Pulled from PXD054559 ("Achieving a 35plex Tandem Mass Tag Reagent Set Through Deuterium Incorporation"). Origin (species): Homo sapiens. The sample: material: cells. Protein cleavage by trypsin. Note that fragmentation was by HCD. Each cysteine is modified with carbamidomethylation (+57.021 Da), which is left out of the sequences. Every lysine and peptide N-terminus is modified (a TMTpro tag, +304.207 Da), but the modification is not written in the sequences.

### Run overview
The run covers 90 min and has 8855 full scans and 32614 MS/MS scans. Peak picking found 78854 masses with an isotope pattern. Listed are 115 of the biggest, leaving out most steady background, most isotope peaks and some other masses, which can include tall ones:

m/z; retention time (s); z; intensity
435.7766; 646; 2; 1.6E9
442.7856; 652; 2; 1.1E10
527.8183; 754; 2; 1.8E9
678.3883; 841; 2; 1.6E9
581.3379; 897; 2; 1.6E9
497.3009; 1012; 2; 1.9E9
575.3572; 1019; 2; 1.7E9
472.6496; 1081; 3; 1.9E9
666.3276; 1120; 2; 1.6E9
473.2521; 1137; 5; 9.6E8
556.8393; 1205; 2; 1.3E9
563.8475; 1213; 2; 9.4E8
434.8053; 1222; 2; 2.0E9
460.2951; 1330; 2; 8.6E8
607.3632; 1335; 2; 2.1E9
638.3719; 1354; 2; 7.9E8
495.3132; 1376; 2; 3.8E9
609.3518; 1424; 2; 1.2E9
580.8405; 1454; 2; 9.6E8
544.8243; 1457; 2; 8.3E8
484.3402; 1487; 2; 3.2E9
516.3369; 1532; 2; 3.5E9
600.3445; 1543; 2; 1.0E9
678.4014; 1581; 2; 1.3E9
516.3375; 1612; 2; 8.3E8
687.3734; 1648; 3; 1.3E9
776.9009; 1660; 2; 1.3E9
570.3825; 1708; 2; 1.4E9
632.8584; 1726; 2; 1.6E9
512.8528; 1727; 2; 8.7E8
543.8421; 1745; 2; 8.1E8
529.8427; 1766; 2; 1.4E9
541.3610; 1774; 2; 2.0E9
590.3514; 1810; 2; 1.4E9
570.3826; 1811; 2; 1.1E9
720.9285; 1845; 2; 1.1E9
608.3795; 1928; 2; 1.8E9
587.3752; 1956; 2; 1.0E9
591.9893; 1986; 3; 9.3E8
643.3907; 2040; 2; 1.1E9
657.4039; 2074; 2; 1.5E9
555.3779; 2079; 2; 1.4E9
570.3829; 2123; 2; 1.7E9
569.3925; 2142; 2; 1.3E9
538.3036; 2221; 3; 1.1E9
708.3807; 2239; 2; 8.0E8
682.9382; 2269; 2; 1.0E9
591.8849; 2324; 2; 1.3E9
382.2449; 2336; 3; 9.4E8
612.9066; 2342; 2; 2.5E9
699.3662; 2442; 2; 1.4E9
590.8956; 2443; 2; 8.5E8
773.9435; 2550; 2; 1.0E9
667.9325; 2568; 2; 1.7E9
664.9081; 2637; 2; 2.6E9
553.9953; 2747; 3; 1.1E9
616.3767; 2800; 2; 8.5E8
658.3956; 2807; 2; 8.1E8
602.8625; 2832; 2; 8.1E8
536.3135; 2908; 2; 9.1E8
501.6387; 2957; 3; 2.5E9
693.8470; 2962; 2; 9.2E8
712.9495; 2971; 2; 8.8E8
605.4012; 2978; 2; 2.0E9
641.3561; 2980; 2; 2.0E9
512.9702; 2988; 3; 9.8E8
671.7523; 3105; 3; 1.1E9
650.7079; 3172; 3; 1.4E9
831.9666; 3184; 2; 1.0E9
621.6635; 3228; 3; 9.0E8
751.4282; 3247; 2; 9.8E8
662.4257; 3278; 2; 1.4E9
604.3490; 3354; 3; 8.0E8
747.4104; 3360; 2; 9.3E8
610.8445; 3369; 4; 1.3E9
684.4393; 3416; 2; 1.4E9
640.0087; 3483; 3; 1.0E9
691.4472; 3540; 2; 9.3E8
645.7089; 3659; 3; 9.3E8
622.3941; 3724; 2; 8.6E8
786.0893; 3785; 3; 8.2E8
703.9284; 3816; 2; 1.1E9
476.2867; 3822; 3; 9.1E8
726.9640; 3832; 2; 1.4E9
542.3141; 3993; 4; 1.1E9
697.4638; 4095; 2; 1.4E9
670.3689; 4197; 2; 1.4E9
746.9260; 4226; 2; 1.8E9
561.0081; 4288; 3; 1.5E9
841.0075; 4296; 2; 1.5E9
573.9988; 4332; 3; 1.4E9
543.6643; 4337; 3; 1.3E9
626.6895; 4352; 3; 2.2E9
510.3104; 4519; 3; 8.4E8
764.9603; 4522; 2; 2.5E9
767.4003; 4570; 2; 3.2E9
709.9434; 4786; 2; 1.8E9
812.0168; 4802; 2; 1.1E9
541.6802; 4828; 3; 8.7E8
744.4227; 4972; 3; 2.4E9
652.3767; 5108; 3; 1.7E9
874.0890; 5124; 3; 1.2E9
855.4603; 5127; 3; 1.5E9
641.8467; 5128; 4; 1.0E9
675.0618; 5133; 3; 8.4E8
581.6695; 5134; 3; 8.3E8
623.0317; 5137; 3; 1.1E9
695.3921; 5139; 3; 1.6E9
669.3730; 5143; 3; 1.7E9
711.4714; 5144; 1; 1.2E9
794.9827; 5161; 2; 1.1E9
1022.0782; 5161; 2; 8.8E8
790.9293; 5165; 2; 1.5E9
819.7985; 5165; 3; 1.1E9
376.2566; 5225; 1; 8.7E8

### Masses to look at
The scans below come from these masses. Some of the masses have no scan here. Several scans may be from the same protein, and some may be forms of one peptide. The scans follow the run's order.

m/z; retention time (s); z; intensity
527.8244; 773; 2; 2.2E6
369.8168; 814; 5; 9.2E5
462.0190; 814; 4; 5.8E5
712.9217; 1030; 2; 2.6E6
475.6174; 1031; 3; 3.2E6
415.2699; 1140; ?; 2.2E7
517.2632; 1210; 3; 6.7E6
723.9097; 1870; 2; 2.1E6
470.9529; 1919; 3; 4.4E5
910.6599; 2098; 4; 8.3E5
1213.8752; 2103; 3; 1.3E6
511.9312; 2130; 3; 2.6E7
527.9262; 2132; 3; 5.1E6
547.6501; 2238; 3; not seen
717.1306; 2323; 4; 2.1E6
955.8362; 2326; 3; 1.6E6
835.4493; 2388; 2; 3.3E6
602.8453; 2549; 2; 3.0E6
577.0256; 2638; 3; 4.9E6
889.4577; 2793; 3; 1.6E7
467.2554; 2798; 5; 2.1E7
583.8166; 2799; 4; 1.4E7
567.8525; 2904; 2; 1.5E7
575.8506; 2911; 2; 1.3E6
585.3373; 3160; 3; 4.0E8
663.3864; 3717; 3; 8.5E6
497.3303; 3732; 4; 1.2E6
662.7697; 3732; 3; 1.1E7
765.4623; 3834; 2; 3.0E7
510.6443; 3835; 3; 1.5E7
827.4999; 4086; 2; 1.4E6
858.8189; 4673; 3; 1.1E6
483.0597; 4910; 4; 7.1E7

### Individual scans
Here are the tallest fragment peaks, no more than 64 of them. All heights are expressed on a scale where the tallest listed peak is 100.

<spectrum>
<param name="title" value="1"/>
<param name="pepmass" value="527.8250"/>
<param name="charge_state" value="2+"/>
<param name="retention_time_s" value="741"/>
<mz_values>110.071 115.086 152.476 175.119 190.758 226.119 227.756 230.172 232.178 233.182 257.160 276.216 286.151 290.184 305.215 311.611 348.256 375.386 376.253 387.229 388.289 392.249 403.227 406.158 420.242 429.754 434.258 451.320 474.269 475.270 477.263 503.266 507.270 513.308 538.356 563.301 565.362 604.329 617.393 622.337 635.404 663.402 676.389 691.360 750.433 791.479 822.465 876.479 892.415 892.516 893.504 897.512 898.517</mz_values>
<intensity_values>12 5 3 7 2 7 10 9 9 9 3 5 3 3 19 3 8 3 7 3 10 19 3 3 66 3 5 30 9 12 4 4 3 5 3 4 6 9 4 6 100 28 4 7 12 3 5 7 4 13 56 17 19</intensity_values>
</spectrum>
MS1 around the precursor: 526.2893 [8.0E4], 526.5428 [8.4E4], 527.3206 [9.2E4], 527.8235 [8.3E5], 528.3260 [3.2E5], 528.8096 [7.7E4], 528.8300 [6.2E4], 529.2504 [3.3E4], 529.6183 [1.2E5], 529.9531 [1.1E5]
Proposed peptides: none found

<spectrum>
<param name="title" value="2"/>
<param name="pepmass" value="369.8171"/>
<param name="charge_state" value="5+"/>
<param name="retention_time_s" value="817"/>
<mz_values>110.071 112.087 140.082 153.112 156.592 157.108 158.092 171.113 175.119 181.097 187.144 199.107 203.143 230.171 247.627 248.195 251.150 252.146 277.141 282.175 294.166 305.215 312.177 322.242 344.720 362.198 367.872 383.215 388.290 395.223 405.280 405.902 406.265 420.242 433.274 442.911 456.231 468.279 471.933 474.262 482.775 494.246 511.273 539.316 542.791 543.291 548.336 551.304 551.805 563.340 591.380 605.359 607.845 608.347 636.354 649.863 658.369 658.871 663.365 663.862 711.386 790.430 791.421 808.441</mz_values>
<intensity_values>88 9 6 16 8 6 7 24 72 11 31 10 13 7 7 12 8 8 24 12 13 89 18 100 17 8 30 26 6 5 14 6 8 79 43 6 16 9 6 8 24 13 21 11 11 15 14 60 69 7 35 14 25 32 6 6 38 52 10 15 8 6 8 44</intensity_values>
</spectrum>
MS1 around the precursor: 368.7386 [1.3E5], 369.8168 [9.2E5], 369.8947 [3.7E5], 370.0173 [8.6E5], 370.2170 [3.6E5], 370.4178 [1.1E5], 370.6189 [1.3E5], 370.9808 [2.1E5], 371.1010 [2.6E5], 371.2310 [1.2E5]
Proposed peptides: {"QPTLHRPSIQAHR": 0.99}
Source protein: DNA-directed RNA polymerase I subunit RPA1 (POLR1A, O95602)
What each peak is: 175.119 y1, 312.177 y2, 156.592 y2++, 383.215 y3, 511.273 y4, 711.386 y6, 808.441 y7, 482.775 y8++, 551.304 y9++, 367.872 y9+++, 607.845 y10++, 658.369 y11++, 433.274 b1, 157.108 y1-H2O, 158.092 y1-NH3, 294.166 y2-H2O, 494.246 y4-NH3, 247.627 y4-NH3++, 790.430 y7-H2O, 791.421 y7-NH3, 474.262 y8-NH3++, 542.791 y9-NH3++, 405.280 a1, 171.113 internal-PT-CO, 181.097 internal-PT-H2O, 199.107 internal-PT, 251.150 internal-LH, 110.071 immonium H, 112.087 immonium R-NH3, 305.215 cleaved tag, 551.805 y9++ isotope, 608.347 y10++ isotope, 658.871 y11++ isotope

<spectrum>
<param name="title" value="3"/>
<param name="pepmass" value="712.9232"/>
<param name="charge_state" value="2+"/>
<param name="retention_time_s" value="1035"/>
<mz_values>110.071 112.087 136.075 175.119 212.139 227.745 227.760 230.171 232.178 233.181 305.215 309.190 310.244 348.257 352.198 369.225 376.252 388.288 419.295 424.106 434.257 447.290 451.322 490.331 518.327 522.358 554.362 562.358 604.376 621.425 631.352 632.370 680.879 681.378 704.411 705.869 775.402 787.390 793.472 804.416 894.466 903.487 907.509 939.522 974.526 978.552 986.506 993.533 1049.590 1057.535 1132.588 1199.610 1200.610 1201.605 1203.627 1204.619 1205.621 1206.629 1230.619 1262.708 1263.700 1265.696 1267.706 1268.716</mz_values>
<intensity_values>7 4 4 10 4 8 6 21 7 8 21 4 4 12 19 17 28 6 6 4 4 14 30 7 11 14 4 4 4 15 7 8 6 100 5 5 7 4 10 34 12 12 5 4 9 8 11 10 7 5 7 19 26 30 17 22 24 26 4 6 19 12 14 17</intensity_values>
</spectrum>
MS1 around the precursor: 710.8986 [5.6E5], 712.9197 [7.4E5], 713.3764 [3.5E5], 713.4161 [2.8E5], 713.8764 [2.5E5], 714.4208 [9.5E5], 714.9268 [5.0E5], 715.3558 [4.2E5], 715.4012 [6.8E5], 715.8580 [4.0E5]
Proposed peptides: {"AAANGDVAK": 0.99}
Source protein: E3 ubiquitin-protein ligase MIB1 (MIB1, Q86YT6)
What each peak is: 451.322 y1, 522.358 y2, 621.425 y3, 793.472 y5, 907.509 y6, 978.552 y7, 1049.590 y8, 376.252 b1, 447.290 b2, 518.327 b3, 632.370 b4, 804.416 b6, 903.487 b7, 974.526 b8, 787.390 b6-NH3, 348.257 a1, 419.295 a2, 490.331 a3, 604.376 a4, 704.411 prec-NH3++, 305.215 cleaved tag

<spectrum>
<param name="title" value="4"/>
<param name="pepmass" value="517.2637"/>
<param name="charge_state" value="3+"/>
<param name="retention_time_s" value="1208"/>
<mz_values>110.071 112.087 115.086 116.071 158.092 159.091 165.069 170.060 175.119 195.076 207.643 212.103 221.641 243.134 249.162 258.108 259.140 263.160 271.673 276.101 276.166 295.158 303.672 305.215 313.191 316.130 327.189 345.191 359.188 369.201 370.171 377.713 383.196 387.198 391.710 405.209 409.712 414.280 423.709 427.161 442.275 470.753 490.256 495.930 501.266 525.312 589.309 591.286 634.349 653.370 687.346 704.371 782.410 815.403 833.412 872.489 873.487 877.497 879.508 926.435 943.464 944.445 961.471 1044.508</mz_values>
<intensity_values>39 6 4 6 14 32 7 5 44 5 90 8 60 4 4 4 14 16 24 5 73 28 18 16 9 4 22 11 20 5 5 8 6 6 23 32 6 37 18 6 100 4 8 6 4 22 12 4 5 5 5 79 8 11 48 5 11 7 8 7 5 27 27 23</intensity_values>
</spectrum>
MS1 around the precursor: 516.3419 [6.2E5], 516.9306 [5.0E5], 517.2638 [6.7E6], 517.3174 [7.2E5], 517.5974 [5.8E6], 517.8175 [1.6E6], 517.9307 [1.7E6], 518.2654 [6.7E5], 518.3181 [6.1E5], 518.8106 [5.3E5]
Proposed peptides: {"HM[+15.9949]QEWLETR": 0.99}
Source protein: Acylphosphatase-1 (ACYP1, P07311)
What each peak is: 175.119 y1, 276.166 y2, 405.209 y3, 704.371 y5, 833.412 y6, 961.471 y7, 370.171 y8+++, 442.275 b1, 221.641 b1++, 589.309 b2, 295.158 b2++, 359.188 b3++, 423.709 b4++, 158.092 y1-NH3, 259.140 y2-NH3, 387.198 y3-H2O, 501.266 y4-NH3, 687.346 y5-NH3, 815.403 y6-H2O, 943.464 y7-H2O, 944.445 y7-NH3, 1044.508 y8-CH4SO, 525.312 b2-CH4SO, 653.370 b3-CH4SO, 782.410 b4-CH4SO, 414.280 a1, 495.930 prec-CH4SO+++, 243.134 internal-LE, 258.108 internal-QE, 276.101 internal-M[+15.9949]Q, 316.130 internal-EW, 110.071 immonium H, 112.087 immonium R-NH3, 159.091 immonium W, 305.215 cleaved tag

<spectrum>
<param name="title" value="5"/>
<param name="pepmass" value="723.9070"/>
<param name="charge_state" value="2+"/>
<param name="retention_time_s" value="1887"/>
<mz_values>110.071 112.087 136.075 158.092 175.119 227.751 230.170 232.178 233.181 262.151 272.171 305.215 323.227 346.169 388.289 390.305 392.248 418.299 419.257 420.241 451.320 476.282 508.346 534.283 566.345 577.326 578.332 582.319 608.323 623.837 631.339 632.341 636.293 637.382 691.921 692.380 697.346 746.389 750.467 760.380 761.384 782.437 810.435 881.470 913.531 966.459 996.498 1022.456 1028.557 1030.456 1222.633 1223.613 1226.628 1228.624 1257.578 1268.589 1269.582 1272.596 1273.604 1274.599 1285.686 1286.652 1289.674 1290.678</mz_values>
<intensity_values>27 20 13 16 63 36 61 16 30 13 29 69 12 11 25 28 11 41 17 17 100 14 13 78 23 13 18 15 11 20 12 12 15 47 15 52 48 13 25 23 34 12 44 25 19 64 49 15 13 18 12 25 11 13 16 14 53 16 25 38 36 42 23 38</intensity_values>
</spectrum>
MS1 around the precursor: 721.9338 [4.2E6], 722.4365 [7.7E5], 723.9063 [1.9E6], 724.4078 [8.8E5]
Proposed peptides: {"NDYLADK": 0.99}
Source protein: Elongation factor 1-beta (EEF1B2, P24534)
What each peak is: 451.320 y1, 566.345 y2, 637.382 y3, 750.467 y4, 913.531 y5, 1028.557 y6, 419.257 b1, 534.283 b2, 697.346 b3, 810.435 b4, 881.470 b5, 996.498 b6, 782.437 a4, 136.075 immonium Y, 305.215 cleaved tag

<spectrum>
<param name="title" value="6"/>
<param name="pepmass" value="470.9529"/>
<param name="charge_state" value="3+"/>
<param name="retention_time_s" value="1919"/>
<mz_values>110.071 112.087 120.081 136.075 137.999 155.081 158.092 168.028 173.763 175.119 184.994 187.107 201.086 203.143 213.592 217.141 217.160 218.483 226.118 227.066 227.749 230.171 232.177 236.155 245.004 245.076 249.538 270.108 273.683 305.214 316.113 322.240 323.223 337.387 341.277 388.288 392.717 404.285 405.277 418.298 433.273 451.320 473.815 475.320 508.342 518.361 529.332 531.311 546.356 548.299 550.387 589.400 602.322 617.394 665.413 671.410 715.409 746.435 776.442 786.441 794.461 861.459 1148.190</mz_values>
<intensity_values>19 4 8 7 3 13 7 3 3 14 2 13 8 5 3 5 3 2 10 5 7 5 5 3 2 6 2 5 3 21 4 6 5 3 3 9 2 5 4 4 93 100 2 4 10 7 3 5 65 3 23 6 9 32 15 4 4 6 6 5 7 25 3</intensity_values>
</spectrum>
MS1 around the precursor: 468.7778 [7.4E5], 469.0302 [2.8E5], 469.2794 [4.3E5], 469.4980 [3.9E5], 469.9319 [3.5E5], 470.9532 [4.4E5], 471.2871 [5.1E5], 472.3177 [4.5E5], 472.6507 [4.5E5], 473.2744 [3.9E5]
Proposed peptides: {"QLAEDVK": 0.99}
Source protein: Nuclear factor NF-kappa-B p105 subunit (NFKB1, P19838)
What each peak is: 451.320 y1, 550.387 y2, 665.413 y3, 794.461 y4, 433.273 b1, 546.356 b2, 617.394 b3, 746.435 b4, 861.459 b5, 776.442 y4-H2O, 529.332 b2-NH3, 405.277 a1, 518.361 a2, 589.400 a3, 201.086 internal-AE, 227.066 internal-ED-H2O, 245.076 internal-ED, 316.113 internal-AED, 305.214 cleaved tag

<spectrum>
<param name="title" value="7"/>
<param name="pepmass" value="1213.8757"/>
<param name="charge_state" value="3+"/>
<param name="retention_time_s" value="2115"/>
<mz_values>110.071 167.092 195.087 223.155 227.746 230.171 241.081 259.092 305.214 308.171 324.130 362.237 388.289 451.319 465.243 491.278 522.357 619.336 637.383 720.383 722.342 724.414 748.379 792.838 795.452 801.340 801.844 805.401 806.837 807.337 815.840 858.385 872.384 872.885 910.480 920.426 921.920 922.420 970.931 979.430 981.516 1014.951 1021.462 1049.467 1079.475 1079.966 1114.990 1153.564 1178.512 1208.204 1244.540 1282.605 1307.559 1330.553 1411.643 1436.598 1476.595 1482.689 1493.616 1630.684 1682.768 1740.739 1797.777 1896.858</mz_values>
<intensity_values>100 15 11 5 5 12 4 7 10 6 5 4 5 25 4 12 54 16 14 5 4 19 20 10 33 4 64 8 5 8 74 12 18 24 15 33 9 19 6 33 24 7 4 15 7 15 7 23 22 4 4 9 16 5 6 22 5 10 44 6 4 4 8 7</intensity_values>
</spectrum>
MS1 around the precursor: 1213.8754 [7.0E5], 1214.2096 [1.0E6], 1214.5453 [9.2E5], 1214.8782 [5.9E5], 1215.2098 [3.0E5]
Proposed peptides: {"GEQEGDEEEEGHIVDAEAEEGDADASDAK": 0.99}
Source protein: DNA-directed RNA polymerase I subunit RPA1 (POLR1A, O95602)
What each peak is: 451.319 y1, 522.357 y2, 637.383 y3, 724.414 y4, 795.452 y5, 910.480 y6, 981.516 y7, 1153.564 y9, 1282.605 y10, 1411.643 y11, 1482.689 y12, 1682.768 y14, 1797.777 y15, 1896.858 y16, 362.237 b1, 491.278 b2, 619.336 b3, 748.379 b4, 805.401 b5, 920.426 b6, 1049.467 b7, 1178.512 b8, 1307.559 b9, 1436.598 b10, 1493.616 b11, 1630.684 b12, 815.840 b12++, 872.384 b13++, 921.920 b14++, 979.430 b15++, 1014.951 b16++, 1079.475 b17++, 1114.990 b18++, 1476.595 b11-NH3, 806.837 b12-H2O++, 807.337 b12-NH3++, 720.383 a4, 1208.204 prec-NH3+++, 167.092 internal-GH-CO, 195.087 internal-GH, 241.081 internal-EE-H2O, 259.092 internal-EE, 308.171 internal-GHI, 324.130 internal-EGH, 465.243 internal-HIVD, 110.071 immonium H, 305.214 cleaved tag, 872.885 b13++ isotope, 922.420 b14++ isotope

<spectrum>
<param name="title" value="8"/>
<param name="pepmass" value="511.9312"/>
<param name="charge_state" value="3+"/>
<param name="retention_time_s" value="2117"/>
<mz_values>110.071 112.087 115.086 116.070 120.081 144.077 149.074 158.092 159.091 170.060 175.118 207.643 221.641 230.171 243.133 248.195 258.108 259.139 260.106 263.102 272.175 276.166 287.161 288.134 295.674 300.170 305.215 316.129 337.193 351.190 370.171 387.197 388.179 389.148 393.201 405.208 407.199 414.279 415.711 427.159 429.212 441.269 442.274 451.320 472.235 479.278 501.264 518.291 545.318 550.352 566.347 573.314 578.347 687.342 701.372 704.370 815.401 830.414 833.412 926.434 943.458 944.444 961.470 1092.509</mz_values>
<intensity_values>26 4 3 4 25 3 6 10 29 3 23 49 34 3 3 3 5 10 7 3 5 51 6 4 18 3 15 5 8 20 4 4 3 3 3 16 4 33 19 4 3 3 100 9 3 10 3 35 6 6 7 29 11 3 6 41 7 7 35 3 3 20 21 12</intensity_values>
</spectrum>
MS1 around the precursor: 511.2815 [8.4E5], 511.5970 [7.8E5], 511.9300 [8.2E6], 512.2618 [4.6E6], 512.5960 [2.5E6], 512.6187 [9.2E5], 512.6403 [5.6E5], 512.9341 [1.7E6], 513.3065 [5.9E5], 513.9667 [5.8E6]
Relative to scan 4, the neutral mass is about 16.00 Da lighter. Recurring here: scan 4's b1, b1++, y1, y2, y3, y5, y6 and y7. Shifted by that mass, divided by the ion's charge: that scan's b2 to 573.314, b2++ to 287.161, b3++ to 351.190, b4++ to 415.711.
Proposed peptides: {"HMQEWLETR": 0.99}
Source protein: Acylphosphatase-1 (ACYP1, P07311)
What each peak is: 175.118 y1, 276.166 y2, 405.208 y3, 518.291 y4, 704.370 y5, 833.412 y6, 961.470 y7, 1092.509 y8, 442.274 b1, 221.641 b1++, 573.314 b2, 287.161 b2++, 701.372 b3, 351.190 b3++, 830.414 b4, 415.711 b4++, 158.092 y1-NH3, 259.139 y2-NH3, 387.197 y3-H2O, 388.179 y3-NH3, 501.264 y4-NH3, 687.342 y5-NH3, 815.401 y6-H2O, 943.458 y7-H2O, 944.444 y7-NH3, 472.235 y7-H2O++, 407.199 b4-NH3++, 414.279 a1, 545.318 a2, 243.133 internal-LE, 258.108 internal-QE, 260.106 internal-MQ, 272.175 internal-WL-CO, 288.134 internal-EW-CO, 300.170 internal-WL, 316.129 internal-EW, 389.148 internal-MQE, 429.212 internal-EWL, 110.071 immonium H, 112.087 immonium R-NH3, 159.091 immonium W, 305.215 cleaved tag

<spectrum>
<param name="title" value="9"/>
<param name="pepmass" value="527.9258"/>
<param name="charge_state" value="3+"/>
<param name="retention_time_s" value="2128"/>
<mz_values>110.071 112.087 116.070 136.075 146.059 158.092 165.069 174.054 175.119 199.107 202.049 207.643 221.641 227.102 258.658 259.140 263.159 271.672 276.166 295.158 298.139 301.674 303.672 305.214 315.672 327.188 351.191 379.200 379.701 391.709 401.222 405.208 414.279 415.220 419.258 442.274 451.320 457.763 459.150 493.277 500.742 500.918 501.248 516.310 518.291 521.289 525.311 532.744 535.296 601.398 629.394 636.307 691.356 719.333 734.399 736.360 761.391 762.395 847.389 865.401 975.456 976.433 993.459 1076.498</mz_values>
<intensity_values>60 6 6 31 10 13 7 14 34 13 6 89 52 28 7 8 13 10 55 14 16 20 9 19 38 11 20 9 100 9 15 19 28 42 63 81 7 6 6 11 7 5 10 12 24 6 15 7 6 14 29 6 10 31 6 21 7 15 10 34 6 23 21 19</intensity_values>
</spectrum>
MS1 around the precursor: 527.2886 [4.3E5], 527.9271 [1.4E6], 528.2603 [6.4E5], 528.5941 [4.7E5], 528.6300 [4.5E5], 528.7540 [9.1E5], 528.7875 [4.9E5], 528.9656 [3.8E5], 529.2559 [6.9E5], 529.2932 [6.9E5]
Relative to scan 4, the neutral mass is about 31.99 Da heavier. Recurring here: scan 4's b1, b1++, b2++, y1, y2 and y3. Shifted by that mass: that scan's y5 to 736.360, y6 to 865.401, y7 to 993.459.
Proposed peptides: {"HM[+15.9949]QEW[+31.9898]LETR": 0.90}
Source protein: Acylphosphatase-1 (ACYP1, P07311)
What each peak is: 175.119 y1, 276.166 y2, 405.208 y3, 518.291 y4, 736.360 y5, 865.401 y6, 993.459 y7, 442.274 b1, 221.641 b1++, 295.158 b2++, 532.744 b5++, 158.092 y1-NH3, 259.140 y2-NH3, 719.333 y5-NH3, 847.389 y6-H2O, 975.456 y7-H2O, 976.433 y7-NH3, 1076.498 y8-CH4SO, 525.311 b2-CH4SO, 414.279 a1, 110.071 immonium H, 112.087 immonium R-NH3, 305.214 cleaved tag

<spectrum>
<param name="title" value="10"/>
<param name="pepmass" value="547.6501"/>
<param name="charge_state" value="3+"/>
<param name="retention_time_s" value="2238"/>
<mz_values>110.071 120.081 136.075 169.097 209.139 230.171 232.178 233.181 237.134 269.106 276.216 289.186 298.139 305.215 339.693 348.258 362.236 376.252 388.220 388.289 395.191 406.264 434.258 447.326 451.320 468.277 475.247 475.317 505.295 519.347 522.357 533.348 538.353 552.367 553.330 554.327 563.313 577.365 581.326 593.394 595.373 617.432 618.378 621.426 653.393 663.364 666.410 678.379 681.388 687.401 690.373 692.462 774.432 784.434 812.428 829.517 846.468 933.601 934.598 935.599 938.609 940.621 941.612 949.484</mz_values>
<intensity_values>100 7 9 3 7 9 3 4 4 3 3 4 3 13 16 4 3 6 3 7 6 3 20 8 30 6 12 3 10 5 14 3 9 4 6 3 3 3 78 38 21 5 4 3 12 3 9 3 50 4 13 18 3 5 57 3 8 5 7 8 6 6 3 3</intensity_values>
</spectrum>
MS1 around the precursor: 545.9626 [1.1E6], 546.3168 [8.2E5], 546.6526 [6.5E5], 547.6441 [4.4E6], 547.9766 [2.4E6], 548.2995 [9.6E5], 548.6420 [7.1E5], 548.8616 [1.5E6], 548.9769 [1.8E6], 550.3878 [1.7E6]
Proposed peptides: {"YNVMHVAAK": 0.99}
Source protein: Ankyrin repeat and LEM domain-containing protein 2 (ANKLE2, Q86XL3)
What each peak is: 451.320 y1, 522.357 y2, 593.394 y3, 692.462 y4, 829.517 y5, 468.277 b1, 681.388 b3, 812.428 b4, 949.484 b5, 475.247 b5++, 554.327 a2, 653.393 a3, 784.434 a4, 209.139 internal-HV-CO, 237.134 internal-HV, 269.106 internal-MH, 110.071 immonium H, 136.075 immonium Y, 305.215 cleaved tag

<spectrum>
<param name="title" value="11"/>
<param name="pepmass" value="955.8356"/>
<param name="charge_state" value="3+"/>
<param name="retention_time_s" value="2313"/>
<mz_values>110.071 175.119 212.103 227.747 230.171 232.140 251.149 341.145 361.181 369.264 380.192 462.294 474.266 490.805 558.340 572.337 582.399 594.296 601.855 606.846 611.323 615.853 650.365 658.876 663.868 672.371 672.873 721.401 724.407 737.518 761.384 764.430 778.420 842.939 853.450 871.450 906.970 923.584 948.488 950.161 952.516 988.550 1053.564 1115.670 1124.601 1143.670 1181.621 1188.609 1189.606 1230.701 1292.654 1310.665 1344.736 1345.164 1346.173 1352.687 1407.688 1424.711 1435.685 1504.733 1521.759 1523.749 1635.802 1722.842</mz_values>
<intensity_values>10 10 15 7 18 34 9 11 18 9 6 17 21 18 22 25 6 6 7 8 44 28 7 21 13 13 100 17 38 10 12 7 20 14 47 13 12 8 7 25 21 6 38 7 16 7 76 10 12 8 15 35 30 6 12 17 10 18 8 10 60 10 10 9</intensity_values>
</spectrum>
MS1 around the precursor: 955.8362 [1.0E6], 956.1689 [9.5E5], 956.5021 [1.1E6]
Proposed peptides: {"KGEGYSNPNEGATVEIHLEGR": 0.99}
Source protein: Peptidyl-prolyl cis-trans isomerase FKBP5 (FKBP5, Q13451)
What each peak is: 175.119 y1, 232.140 y2, 361.181 y3, 474.266 y4, 611.323 y5, 724.407 y6, 853.450 y7, 952.516 y8, 1053.564 y9, 1124.601 y10, 1181.621 y11, 1310.665 y12, 1424.711 y13, 1521.759 y14, 761.384 y14++, 1635.802 y15, 1722.842 y16, 737.518 b1, 369.264 b1++, 923.584 b3, 462.294 b3++, 490.805 b4++, 1143.670 b5, 572.337 b5++, 1230.701 b6, 615.853 b6++, 1344.736 b7, 672.873 b7++, 721.401 b8++, 778.420 b9++, 842.939 b10++, 871.450 b11++, 906.970 b12++, 594.296 y5-NH3, 1292.654 y12-H2O, 1407.688 y13-NH3, 1504.733 y14-NH3, 606.846 b6-H2O++, 663.868 b7-H2O++, 948.488 b13-H2O++, 1115.670 a5, 950.161 prec-NH3+++, 212.103 internal-NP, 251.149 internal-IH, 341.145 internal-PNE, 380.192 internal-EIH, 110.071 immonium H

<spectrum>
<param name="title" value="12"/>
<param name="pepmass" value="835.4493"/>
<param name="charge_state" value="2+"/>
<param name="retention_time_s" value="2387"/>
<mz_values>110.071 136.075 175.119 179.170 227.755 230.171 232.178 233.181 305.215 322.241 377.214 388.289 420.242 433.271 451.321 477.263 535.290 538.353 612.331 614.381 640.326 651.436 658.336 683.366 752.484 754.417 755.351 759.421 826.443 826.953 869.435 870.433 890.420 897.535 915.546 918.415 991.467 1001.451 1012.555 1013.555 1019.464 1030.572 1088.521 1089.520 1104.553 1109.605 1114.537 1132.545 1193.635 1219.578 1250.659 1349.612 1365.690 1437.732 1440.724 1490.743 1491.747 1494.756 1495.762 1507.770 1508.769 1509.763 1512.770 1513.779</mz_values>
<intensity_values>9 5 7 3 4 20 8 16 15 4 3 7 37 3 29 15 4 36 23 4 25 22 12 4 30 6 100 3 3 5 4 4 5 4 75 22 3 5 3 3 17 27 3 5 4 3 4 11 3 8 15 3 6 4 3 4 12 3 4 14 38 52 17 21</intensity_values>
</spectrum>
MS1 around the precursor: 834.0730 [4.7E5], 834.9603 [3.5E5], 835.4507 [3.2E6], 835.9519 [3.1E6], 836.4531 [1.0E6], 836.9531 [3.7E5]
Proposed peptides: {"DGYN[+0.9840]YTLSK": 0.99}
Source protein: Protein S100-A11 (S100A11, P31949)
What each peak is: 451.321 y1, 538.353 y2, 651.436 y3, 752.484 y4, 915.546 y5, 1030.572 y6, 1193.635 y7, 1250.659 y8, 420.242 b1, 477.263 b2, 640.326 b3, 755.351 b4, 918.415 b5, 1019.464 b6, 1132.545 b7, 1219.578 b8, 897.535 y5-H2O, 1012.555 y6-H2O, 1013.555 y6-NH3, 1001.451 b6-H2O, 1114.537 b7-H2O, 612.331 a3, 890.420 a5, 991.467 a6, 1104.553 a7, 826.443 prec-H2O++, 136.075 immonium Y, 305.215 cleaved tag

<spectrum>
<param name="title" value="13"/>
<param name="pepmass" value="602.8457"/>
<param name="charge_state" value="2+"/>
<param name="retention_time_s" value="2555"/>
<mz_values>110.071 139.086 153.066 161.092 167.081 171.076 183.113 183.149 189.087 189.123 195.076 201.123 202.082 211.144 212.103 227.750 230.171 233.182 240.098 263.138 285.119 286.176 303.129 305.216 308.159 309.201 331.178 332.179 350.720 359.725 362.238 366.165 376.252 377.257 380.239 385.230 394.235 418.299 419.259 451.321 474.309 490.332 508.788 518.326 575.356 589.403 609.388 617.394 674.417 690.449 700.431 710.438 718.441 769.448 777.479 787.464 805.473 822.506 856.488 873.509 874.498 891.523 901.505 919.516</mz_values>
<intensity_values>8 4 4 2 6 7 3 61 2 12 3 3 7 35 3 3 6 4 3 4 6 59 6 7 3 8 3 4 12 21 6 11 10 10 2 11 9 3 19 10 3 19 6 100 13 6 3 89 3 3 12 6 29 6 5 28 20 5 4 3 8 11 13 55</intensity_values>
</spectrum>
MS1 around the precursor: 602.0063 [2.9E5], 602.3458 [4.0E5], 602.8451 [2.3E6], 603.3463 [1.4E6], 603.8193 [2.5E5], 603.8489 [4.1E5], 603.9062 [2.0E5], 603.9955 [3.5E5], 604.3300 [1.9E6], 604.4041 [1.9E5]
Proposed peptides: {"GGVVTSNPLG": 0.99}
Source protein: Very long-chain specific acyl-CoA dehydrogenase, mitochondrial (ACADVL, P49748)
What each peak is: 189.123 y2, 286.176 y3, 362.238 b1, 419.259 b2, 518.326 b3, 617.394 b4, 718.441 b5, 805.473 b6, 919.516 b7, 700.431 b5-H2O, 787.464 b6-H2O, 901.505 b7-H2O, 490.332 a3, 589.403 a4, 690.449 a5, 777.479 a6, 891.523 a7, 161.092 internal-TS-CO, 171.076 internal-TS-H2O, 183.113 internal-VT-H2O, 183.149 internal-PL-CO, 189.087 internal-TS, 201.123 internal-VT, 202.082 internal-SN, 211.144 internal-PL, 212.103 internal-NP, 285.119 internal-TSN-H2O, 303.129 internal-TSN, 305.216 cleaved tag

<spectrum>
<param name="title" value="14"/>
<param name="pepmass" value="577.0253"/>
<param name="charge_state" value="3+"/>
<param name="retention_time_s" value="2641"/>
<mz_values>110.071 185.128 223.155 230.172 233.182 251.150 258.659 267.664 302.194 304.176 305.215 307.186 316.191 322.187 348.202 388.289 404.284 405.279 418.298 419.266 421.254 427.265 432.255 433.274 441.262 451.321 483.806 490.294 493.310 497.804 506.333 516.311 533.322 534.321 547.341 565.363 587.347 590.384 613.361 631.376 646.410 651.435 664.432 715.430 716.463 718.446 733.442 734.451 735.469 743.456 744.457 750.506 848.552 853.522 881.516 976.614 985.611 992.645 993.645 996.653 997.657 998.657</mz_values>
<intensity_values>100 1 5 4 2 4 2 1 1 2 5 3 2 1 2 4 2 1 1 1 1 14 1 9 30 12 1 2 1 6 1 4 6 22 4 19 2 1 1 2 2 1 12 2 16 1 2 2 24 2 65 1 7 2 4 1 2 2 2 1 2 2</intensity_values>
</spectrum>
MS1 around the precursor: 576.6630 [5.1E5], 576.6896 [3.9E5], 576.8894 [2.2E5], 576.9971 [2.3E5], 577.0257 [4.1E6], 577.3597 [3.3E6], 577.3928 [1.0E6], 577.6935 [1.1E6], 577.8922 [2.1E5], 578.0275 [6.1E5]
Proposed peptides: {"QTPLHIAVNK": 0.99}
Source protein: E3 ubiquitin-protein ligase MIB1 (MIB1, Q86YT6)
What each peak is: 451.321 y1, 565.363 y2, 664.432 y3, 735.469 y4, 848.552 y5, 985.611 y6, 493.310 y6++, 433.274 b1, 534.321 b2, 631.376 b3, 744.457 b4, 881.516 b5, 441.262 b5++, 497.804 b6++, 533.322 b7++, 718.446 y4-NH3, 516.311 b2-H2O, 613.361 b3-H2O, 432.255 b5-H2O++, 405.279 a1, 716.463 a4, 853.522 a5, 185.128 internal-IA, 223.155 internal-LH-CO, 251.150 internal-LH, 322.187 internal-HIA, 348.202 internal-PLH, 421.254 internal-HIAV, 110.071 immonium H, 305.215 cleaved tag

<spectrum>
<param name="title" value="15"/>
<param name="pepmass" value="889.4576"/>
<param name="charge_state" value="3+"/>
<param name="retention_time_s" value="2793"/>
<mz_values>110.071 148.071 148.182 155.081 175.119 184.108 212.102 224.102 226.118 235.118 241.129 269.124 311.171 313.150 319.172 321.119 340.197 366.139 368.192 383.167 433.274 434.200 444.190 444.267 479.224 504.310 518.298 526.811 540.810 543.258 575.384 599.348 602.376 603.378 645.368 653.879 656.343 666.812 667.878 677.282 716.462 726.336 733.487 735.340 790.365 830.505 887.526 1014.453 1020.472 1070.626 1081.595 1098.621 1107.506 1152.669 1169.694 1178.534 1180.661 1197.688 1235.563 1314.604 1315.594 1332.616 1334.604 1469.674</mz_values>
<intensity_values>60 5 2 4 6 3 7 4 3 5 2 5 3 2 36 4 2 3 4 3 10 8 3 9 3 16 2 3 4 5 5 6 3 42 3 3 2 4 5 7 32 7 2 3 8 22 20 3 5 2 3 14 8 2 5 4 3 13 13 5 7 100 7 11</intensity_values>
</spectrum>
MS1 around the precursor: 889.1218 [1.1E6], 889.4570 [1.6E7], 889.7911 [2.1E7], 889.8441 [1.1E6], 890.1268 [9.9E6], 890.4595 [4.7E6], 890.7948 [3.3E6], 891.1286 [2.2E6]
Proposed peptides: {"QAVINGPNVHPGASMVINEDGSR": 0.99}
Source protein: DNA-directed RNA polymerase I subunit RPA1 (POLR1A, O95602)
What each peak is: 175.119 y1, 319.172 y3, 434.200 y4, 677.282 y6, 790.365 y7, 1020.472 y9, 1107.506 y10, 1178.534 y11, 1235.563 y12, 1332.616 y13, 666.812 y13++, 1469.674 y14, 735.340 y14++, 433.274 b1, 504.310 b2, 603.378 b3, 716.462 b4, 830.505 b5, 887.526 b6, 1098.621 b8, 1197.688 b9, 667.878 b10++, 1314.604 y13-H2O, 1315.594 y13-NH3, 726.336 y14-H2O++, 1081.595 b8-NH3, 1180.661 b9-NH3, 575.384 a3, 1070.626 a8, 1169.694 a9, 155.081 internal-GP, 184.108 internal-PN-CO, 212.102 internal-PN, 226.118 internal-PGA, 235.118 internal-HP, 269.124 internal-NGP, 311.171 internal-PNV, 313.150 internal-PGAS, 368.192 internal-GPNV, 383.167 internal-NGPN, 444.190 internal-PGASM, 543.258 internal-PGASMV, 110.071 immonium H

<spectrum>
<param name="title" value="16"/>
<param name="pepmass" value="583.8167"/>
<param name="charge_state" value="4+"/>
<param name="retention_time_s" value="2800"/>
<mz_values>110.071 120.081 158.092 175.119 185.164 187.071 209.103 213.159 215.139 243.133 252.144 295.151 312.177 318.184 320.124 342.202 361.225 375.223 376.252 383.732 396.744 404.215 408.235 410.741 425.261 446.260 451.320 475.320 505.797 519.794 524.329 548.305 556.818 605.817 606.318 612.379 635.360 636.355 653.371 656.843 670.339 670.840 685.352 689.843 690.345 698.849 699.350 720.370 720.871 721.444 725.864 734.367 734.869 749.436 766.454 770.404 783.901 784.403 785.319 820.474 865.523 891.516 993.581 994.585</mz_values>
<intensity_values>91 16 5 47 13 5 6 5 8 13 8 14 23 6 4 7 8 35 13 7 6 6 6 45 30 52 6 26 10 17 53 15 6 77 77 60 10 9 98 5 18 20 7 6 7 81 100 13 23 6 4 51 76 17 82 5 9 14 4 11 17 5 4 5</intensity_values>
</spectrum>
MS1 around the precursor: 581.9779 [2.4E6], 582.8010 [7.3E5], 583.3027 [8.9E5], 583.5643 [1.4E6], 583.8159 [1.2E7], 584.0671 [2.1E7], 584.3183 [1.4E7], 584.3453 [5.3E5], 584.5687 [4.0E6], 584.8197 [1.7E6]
Proposed peptides: {"AVHHAAFGDEGAVIEVLHR": 0.99}
Source protein: E3 ubiquitin-protein ligase MIB1 (MIB1, Q86YT6)
What each peak is: 175.119 y1, 312.177 y2, 425.261 y3, 524.329 y4, 653.371 y5, 766.454 y6, 383.732 y6++, 865.523 y7, 993.581 y9, 376.252 b1, 475.320 b2, 612.379 b3, 749.436 b4, 375.223 b4++, 820.474 b5, 410.741 b5++, 891.516 b6, 446.260 b6++, 519.794 b7++, 548.305 b8++, 605.817 b9++, 404.215 b9+++, 670.339 b10++, 698.849 b11++, 734.367 b12++, 783.901 b13++, 158.092 y1-NH3, 295.151 y2-NH3, 408.235 y3-NH3, 635.360 y5-H2O, 318.184 y5-H2O++, 689.843 b11-H2O++, 721.444 a4, 185.164 internal-VI-CO, 187.071 internal-EG, 209.103 internal-HA, 213.159 internal-VI, 215.139 internal-IE-CO, 243.133 internal-IE, 320.124 internal-FGD, 342.202 internal-VIE, 110.071 immonium H, 120.081 immonium F, 606.318 b9++ isotope, 670.840 b10++ isotope, 690.345 b11-H2O++ isotope, 699.350 b11++ isotope, 734.869 b12++ isotope, 784.403 b13++ isotope, 994.585 y9 isotope

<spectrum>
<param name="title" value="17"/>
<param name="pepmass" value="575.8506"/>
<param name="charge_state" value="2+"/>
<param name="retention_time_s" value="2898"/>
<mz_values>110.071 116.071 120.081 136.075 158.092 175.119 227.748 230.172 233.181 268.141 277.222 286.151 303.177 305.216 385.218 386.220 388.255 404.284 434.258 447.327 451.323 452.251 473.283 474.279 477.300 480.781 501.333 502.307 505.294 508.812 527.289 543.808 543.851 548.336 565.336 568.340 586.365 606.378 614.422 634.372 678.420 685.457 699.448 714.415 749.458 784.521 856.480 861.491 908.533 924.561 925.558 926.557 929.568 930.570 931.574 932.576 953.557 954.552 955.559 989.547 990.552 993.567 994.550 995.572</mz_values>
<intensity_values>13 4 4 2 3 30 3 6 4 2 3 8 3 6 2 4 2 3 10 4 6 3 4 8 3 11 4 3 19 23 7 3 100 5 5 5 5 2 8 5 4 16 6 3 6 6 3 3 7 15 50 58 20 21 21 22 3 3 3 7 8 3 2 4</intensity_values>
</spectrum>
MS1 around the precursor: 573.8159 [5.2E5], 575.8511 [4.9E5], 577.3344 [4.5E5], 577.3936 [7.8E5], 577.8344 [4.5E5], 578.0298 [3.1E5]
Proposed peptides: {"M[+15.9949]LLAVQR": 0.90}
Source protein: Nuclear factor NF-kappa-B p105 subunit (NFKB1, P19838)
What each peak is: 175.119 y1, 303.177 y2, 473.283 y4, 586.365 y5, 699.448 y6, 452.251 b1, 565.336 b2, 678.420 b3, 749.458 b4, 158.092 y1-NH3, 286.151 y2-NH3, 385.218 y3-NH3, 501.333 b2-CH4SO, 614.422 b3-CH4SO, 685.457 b4-CH4SO, 784.521 b5-CH4SO, 543.851 prec-CH4SO++, 305.216 cleaved tag

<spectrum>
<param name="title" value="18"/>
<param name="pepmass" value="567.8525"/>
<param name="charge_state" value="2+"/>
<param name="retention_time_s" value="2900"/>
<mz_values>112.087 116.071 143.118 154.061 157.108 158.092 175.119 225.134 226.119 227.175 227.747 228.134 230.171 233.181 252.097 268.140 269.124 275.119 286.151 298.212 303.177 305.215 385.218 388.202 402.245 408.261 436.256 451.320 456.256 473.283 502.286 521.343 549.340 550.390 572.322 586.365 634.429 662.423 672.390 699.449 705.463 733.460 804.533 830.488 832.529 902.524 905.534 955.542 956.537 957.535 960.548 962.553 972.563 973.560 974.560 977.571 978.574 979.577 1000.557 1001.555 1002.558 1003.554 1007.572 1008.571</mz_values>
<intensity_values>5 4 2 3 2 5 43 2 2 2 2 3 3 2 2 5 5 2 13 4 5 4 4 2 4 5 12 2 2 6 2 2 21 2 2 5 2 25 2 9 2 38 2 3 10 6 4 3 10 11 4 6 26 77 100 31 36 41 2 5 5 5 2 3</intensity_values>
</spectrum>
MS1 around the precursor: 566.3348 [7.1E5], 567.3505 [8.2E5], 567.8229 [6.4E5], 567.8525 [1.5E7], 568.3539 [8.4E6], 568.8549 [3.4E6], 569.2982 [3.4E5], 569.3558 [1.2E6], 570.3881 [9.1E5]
Relative to scan 17, this peptide measures about 16.00 Da lighter. Shared peaks include that scan's y1, y2, y4, y5 and y6. Moved by the same mass: that scan's b1 to 436.256, b2 to 549.340, b3 to 662.423, b4 to 733.460.
Proposed peptides: {"MLLAVQR": 0.99}
Source protein: Nuclear factor NF-kappa-B p105 subunit (NFKB1, P19838)
What each peak is: 175.119 y1, 303.177 y2, 402.245 y3, 473.283 y4, 586.365 y5, 699.449 y6, 436.256 b1, 549.340 b2, 662.423 b3, 733.460 b4, 832.529 b5, 157.108 y1-H2O, 158.092 y1-NH3, 286.151 y2-NH3, 385.218 y3-NH3, 456.256 y4-NH3, 408.261 a1, 521.343 a2, 634.429 a3, 705.463 a4, 804.533 a5, 298.212 internal-LLA, 112.087 immonium R-NH3, 305.215 cleaved tag

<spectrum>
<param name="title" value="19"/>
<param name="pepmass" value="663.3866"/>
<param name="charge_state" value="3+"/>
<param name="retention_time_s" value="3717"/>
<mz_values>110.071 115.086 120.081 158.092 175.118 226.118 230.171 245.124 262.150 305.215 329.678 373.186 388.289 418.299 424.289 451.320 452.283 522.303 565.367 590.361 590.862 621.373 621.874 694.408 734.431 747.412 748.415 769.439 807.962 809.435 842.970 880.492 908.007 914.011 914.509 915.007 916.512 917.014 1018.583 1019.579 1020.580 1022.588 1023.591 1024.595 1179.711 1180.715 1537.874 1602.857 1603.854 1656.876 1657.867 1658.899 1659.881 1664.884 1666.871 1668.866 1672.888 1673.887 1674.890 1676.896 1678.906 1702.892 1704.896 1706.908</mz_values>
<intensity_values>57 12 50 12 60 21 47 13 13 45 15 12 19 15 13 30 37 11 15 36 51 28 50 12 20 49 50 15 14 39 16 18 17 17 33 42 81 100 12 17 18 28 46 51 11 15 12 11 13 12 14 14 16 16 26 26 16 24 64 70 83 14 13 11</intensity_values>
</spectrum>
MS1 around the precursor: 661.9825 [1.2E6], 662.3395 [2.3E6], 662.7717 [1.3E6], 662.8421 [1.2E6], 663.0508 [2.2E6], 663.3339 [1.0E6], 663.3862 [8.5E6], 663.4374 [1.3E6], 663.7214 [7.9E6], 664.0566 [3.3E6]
Proposed peptides: {"FLEDKPQFISR": 0.99}
Source protein: Unconventional myosin-IXa (MYO9A, B2RTY4)
What each peak is: 175.118 y1, 262.150 y2, 522.303 y4, 747.412 y6, 1179.711 y7, 590.361 y7++, 452.283 b1, 565.367 b2, 694.408 b3, 809.435 b4, 621.373 b5++, 158.092 y1-NH3, 245.124 y2-NH3, 424.289 a1, 373.186 internal-PQF, 120.081 immonium F, 305.215 cleaved tag, 590.862 y7++ isotope, 1180.715 y7 isotope

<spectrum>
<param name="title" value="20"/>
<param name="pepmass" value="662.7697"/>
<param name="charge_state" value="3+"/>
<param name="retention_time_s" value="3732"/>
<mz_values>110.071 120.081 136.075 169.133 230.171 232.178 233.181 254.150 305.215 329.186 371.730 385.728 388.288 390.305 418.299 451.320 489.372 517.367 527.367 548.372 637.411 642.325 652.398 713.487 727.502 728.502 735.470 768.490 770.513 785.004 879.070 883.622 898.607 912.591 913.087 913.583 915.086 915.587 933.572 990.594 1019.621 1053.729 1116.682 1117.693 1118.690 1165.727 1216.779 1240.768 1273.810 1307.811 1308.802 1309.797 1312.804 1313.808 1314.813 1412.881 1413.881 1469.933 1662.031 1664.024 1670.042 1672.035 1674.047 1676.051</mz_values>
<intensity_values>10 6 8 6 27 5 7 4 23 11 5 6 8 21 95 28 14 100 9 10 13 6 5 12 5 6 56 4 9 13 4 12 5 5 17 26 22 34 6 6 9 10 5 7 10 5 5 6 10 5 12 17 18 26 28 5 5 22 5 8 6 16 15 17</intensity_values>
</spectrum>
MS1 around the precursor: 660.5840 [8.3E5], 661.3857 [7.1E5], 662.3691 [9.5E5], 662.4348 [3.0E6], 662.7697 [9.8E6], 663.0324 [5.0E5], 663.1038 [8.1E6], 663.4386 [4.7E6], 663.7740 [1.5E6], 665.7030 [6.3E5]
Proposed peptides: {"LVPVGYGIKK": 0.99}
Source protein: Elongation factor 1-beta (EEF1B2, P24534)
What each peak is: 451.320 y1, 883.622 y2, 1053.729 y4, 527.367 y4++, 1273.810 y6, 637.411 y6++, 1469.933 y8, 735.470 y8++, 785.004 y9++, 418.299 b1, 517.367 b2, 713.487 b4, 770.513 b5, 933.572 b6, 990.594 b7, 768.490 b9++, 390.305 a1, 489.372 a2, 254.150 internal-PVG, 136.075 immonium Y, 305.215 cleaved tag

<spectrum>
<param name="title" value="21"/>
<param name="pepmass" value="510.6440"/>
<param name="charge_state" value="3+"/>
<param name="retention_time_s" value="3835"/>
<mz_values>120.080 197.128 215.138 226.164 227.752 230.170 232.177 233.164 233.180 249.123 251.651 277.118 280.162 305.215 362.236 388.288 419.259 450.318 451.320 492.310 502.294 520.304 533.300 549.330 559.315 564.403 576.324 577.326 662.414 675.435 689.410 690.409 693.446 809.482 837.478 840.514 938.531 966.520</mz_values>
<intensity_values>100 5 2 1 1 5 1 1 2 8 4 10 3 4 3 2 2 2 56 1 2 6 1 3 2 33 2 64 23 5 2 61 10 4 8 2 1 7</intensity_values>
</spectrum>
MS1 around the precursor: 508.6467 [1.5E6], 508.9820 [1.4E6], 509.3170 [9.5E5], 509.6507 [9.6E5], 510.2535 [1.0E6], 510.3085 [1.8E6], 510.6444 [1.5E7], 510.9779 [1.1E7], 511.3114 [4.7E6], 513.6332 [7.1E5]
Proposed peptides: {"GGTGLFELK": 0.99}
Source protein: DNA-directed RNA polymerase I subunit RPA1 (POLR1A, O95602)
What each peak is: 451.320 y1, 226.164 y1++, 564.403 y2, 693.446 y3, 840.514 y4, 362.236 b1, 419.259 b2, 520.304 b3, 577.326 b4, 690.409 b5, 837.478 b6, 966.520 b7, 675.435 y3-H2O, 502.294 b3-H2O, 559.315 b4-H2O, 492.310 a3, 549.330 a4, 662.414 a5, 809.482 a6, 938.531 a7, 249.123 internal-FE-CO, 277.118 internal-FE, 120.080 immonium F, 305.215 cleaved tag

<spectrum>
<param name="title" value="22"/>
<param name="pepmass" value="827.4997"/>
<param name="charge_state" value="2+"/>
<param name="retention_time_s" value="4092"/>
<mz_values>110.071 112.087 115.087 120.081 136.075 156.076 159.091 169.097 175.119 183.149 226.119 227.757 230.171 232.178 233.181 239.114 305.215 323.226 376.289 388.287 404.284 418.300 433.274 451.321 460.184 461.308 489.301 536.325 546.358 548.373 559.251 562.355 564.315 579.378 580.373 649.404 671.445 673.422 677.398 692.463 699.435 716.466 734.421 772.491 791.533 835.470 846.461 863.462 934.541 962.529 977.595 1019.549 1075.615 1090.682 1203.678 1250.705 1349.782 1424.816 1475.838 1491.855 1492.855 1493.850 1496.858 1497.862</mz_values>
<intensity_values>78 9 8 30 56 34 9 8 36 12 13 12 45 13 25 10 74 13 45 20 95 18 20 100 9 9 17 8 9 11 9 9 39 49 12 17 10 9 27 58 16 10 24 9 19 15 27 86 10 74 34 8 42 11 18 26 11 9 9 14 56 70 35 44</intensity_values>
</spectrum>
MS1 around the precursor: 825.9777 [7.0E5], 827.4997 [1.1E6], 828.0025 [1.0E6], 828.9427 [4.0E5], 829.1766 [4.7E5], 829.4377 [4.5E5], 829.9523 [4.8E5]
Proposed peptides: {"VCLGEVLQK": 0.99}
Source protein: DNA-directed RNA polymerase I subunit RPA1 (POLR1A, O95602)
What each peak is: 451.321 y1, 579.378 y2, 692.463 y3, 791.533 y4, 977.595 y6, 489.301 y6++, 1090.682 y7, 1250.705 y8, 404.284 b1, 564.315 b2, 677.398 b3, 734.421 b4, 863.462 b5, 962.529 b6, 1075.615 b7, 1203.678 b8, 562.355 y2-NH3, 376.289 a1, 536.325 a2, 649.404 a3, 835.470 a5, 934.541 a6, 460.184 internal-CLGE, 305.215 cleaved tag

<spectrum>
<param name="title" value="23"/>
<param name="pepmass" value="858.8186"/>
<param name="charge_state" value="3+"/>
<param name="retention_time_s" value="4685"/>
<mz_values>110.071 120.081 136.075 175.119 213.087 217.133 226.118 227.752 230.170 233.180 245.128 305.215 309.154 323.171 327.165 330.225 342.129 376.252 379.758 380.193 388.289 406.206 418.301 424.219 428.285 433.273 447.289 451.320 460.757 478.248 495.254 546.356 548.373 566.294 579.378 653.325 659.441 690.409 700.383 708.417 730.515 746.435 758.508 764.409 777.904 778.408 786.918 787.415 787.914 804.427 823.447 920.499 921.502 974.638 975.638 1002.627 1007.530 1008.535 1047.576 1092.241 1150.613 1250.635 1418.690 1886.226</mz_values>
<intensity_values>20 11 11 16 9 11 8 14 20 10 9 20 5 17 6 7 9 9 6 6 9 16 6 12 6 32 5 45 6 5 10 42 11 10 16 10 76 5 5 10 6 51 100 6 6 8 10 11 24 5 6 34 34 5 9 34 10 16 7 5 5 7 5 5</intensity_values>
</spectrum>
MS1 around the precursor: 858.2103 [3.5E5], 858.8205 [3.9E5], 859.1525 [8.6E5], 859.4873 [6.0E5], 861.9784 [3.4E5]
Proposed peptides: {"QILVPFPPQTAASPDEQK": 0.99}
Source protein: DNA-directed RNA polymerase III subunit RPC5 (POLR3E, Q9NVU0)
What each peak is: 451.320 y1, 579.378 y2, 708.417 y3, 823.447 y4, 920.499 y5, 460.757 y5++, 1007.530 y6, 786.918 y12++, 433.273 b1, 546.356 b2, 659.441 b3, 758.508 b4, 1002.627 b6, 690.409 y3-H2O, 566.294 y8-H2O++, 777.904 y12-H2O++, 778.408 y12-NH3++, 730.515 a4, 974.638 a6, 213.087 internal-PD, 217.133 internal-PF-CO, 226.118 internal-PQ, 245.128 internal-PF, 309.154 internal-PQT-H2O, 323.171 internal-PPQ, 327.165 internal-PQT, 342.129 internal-PDE, 424.219 internal-PPQT, 495.254 internal-PPQTA, 120.081 immonium F, 305.215 cleaved tag, 787.415 y12++ isotope, 921.502 y5 isotope

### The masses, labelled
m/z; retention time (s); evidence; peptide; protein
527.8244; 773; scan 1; unlabelled; -
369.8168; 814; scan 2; QPTLHRPSIQAHR; POLR1A
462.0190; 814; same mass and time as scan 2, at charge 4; QPTLHRPSIQAHR; POLR1A
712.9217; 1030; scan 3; AAANGDVAK; MIB1
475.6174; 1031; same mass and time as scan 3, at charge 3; AAANGDVAK; MIB1
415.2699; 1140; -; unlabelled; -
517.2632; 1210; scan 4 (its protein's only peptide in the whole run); HM[+15.9949]QEWLETR; ACYP1 (rests on one peptide)
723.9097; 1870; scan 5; NDYLADK; EEF1B2
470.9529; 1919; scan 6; QLAEDVK; NFKB1
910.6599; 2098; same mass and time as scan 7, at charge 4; GEQEGDEEEEGHIVDAEAEEGDADASDAK; POLR1A
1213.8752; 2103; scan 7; GEQEGDEEEEGHIVDAEAEEGDADASDAK; POLR1A
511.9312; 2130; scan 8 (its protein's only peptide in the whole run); HMQEWLETR; ACYP1 (rests on one peptide)
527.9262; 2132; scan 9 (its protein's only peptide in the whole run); HM[+15.9949]QEW[+31.9898]LETR; ACYP1 (rests on one peptide)
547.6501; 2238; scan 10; YNVMHVAAK; ANKLE2
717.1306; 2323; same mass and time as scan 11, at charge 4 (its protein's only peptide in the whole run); KGEGYSNPNEGATVEIHLEGR; FKBP5 (rests on one peptide)
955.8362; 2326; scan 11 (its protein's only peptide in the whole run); KGEGYSNPNEGATVEIHLEGR; FKBP5 (rests on one peptide)
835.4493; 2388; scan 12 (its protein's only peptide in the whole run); DGYN[+0.9840]YTLSK; S100A11 (rests on one peptide)
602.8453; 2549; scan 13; GGVVTSNPLG; ACADVL
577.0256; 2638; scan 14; QTPLHIAVNK; MIB1
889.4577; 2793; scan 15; QAVINGPNVHPGASMVINEDGSR; POLR1A
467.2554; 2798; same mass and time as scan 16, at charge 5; AVHHAAFGDEGAVIEVLHR; MIB1
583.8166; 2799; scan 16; AVHHAAFGDEGAVIEVLHR; MIB1
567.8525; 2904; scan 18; MLLAVQR; NFKB1
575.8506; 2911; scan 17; M[+15.9949]LLAVQR; NFKB1
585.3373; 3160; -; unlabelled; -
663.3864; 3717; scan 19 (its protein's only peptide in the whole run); FLEDKPQFISR; MYO9A (rests on one peptide)
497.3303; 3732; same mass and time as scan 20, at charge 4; LVPVGYGIKK; EEF1B2
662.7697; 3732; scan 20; LVPVGYGIKK; EEF1B2
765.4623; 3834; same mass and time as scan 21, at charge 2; GGTGLFELK; POLR1A
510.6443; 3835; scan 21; GGTGLFELK; POLR1A
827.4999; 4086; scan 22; VCLGEVLQK; POLR1A
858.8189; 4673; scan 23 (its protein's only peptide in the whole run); QILVPFPPQTAASPDEQK; POLR3E (rests on one peptide)
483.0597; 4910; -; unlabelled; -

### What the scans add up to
- Scans 2, 7, 15, 21 and 22: 5 peptides of DNA-directed RNA polymerase I subunit RPA1 (POLR1A, O95602). These scans cover residues 482-504, 553-565, 1288-1296, 1388-1416 and 1708-1716 of its 1720 residues.
- Scans 3, 14 and 16: 3 peptides of E3 ubiquitin-protein ligase MIB1 (MIB1, Q86YT6). These scans cover residues 438-446, 500-518 and 531-540 of its 1006 residues.
- Scans 5 and 20: 2 peptides of Elongation factor 1-beta (EEF1B2, P24534). These scans cover residues 16-22 and 177-186 of its 225 residues.
- Scans 6, 17 and 18: 2 peptides of Nuclear factor NF-kappa-B p105 subunit (NFKB1, P19838). These scans cover residues 527-533 and 810-816 of its 968 residues.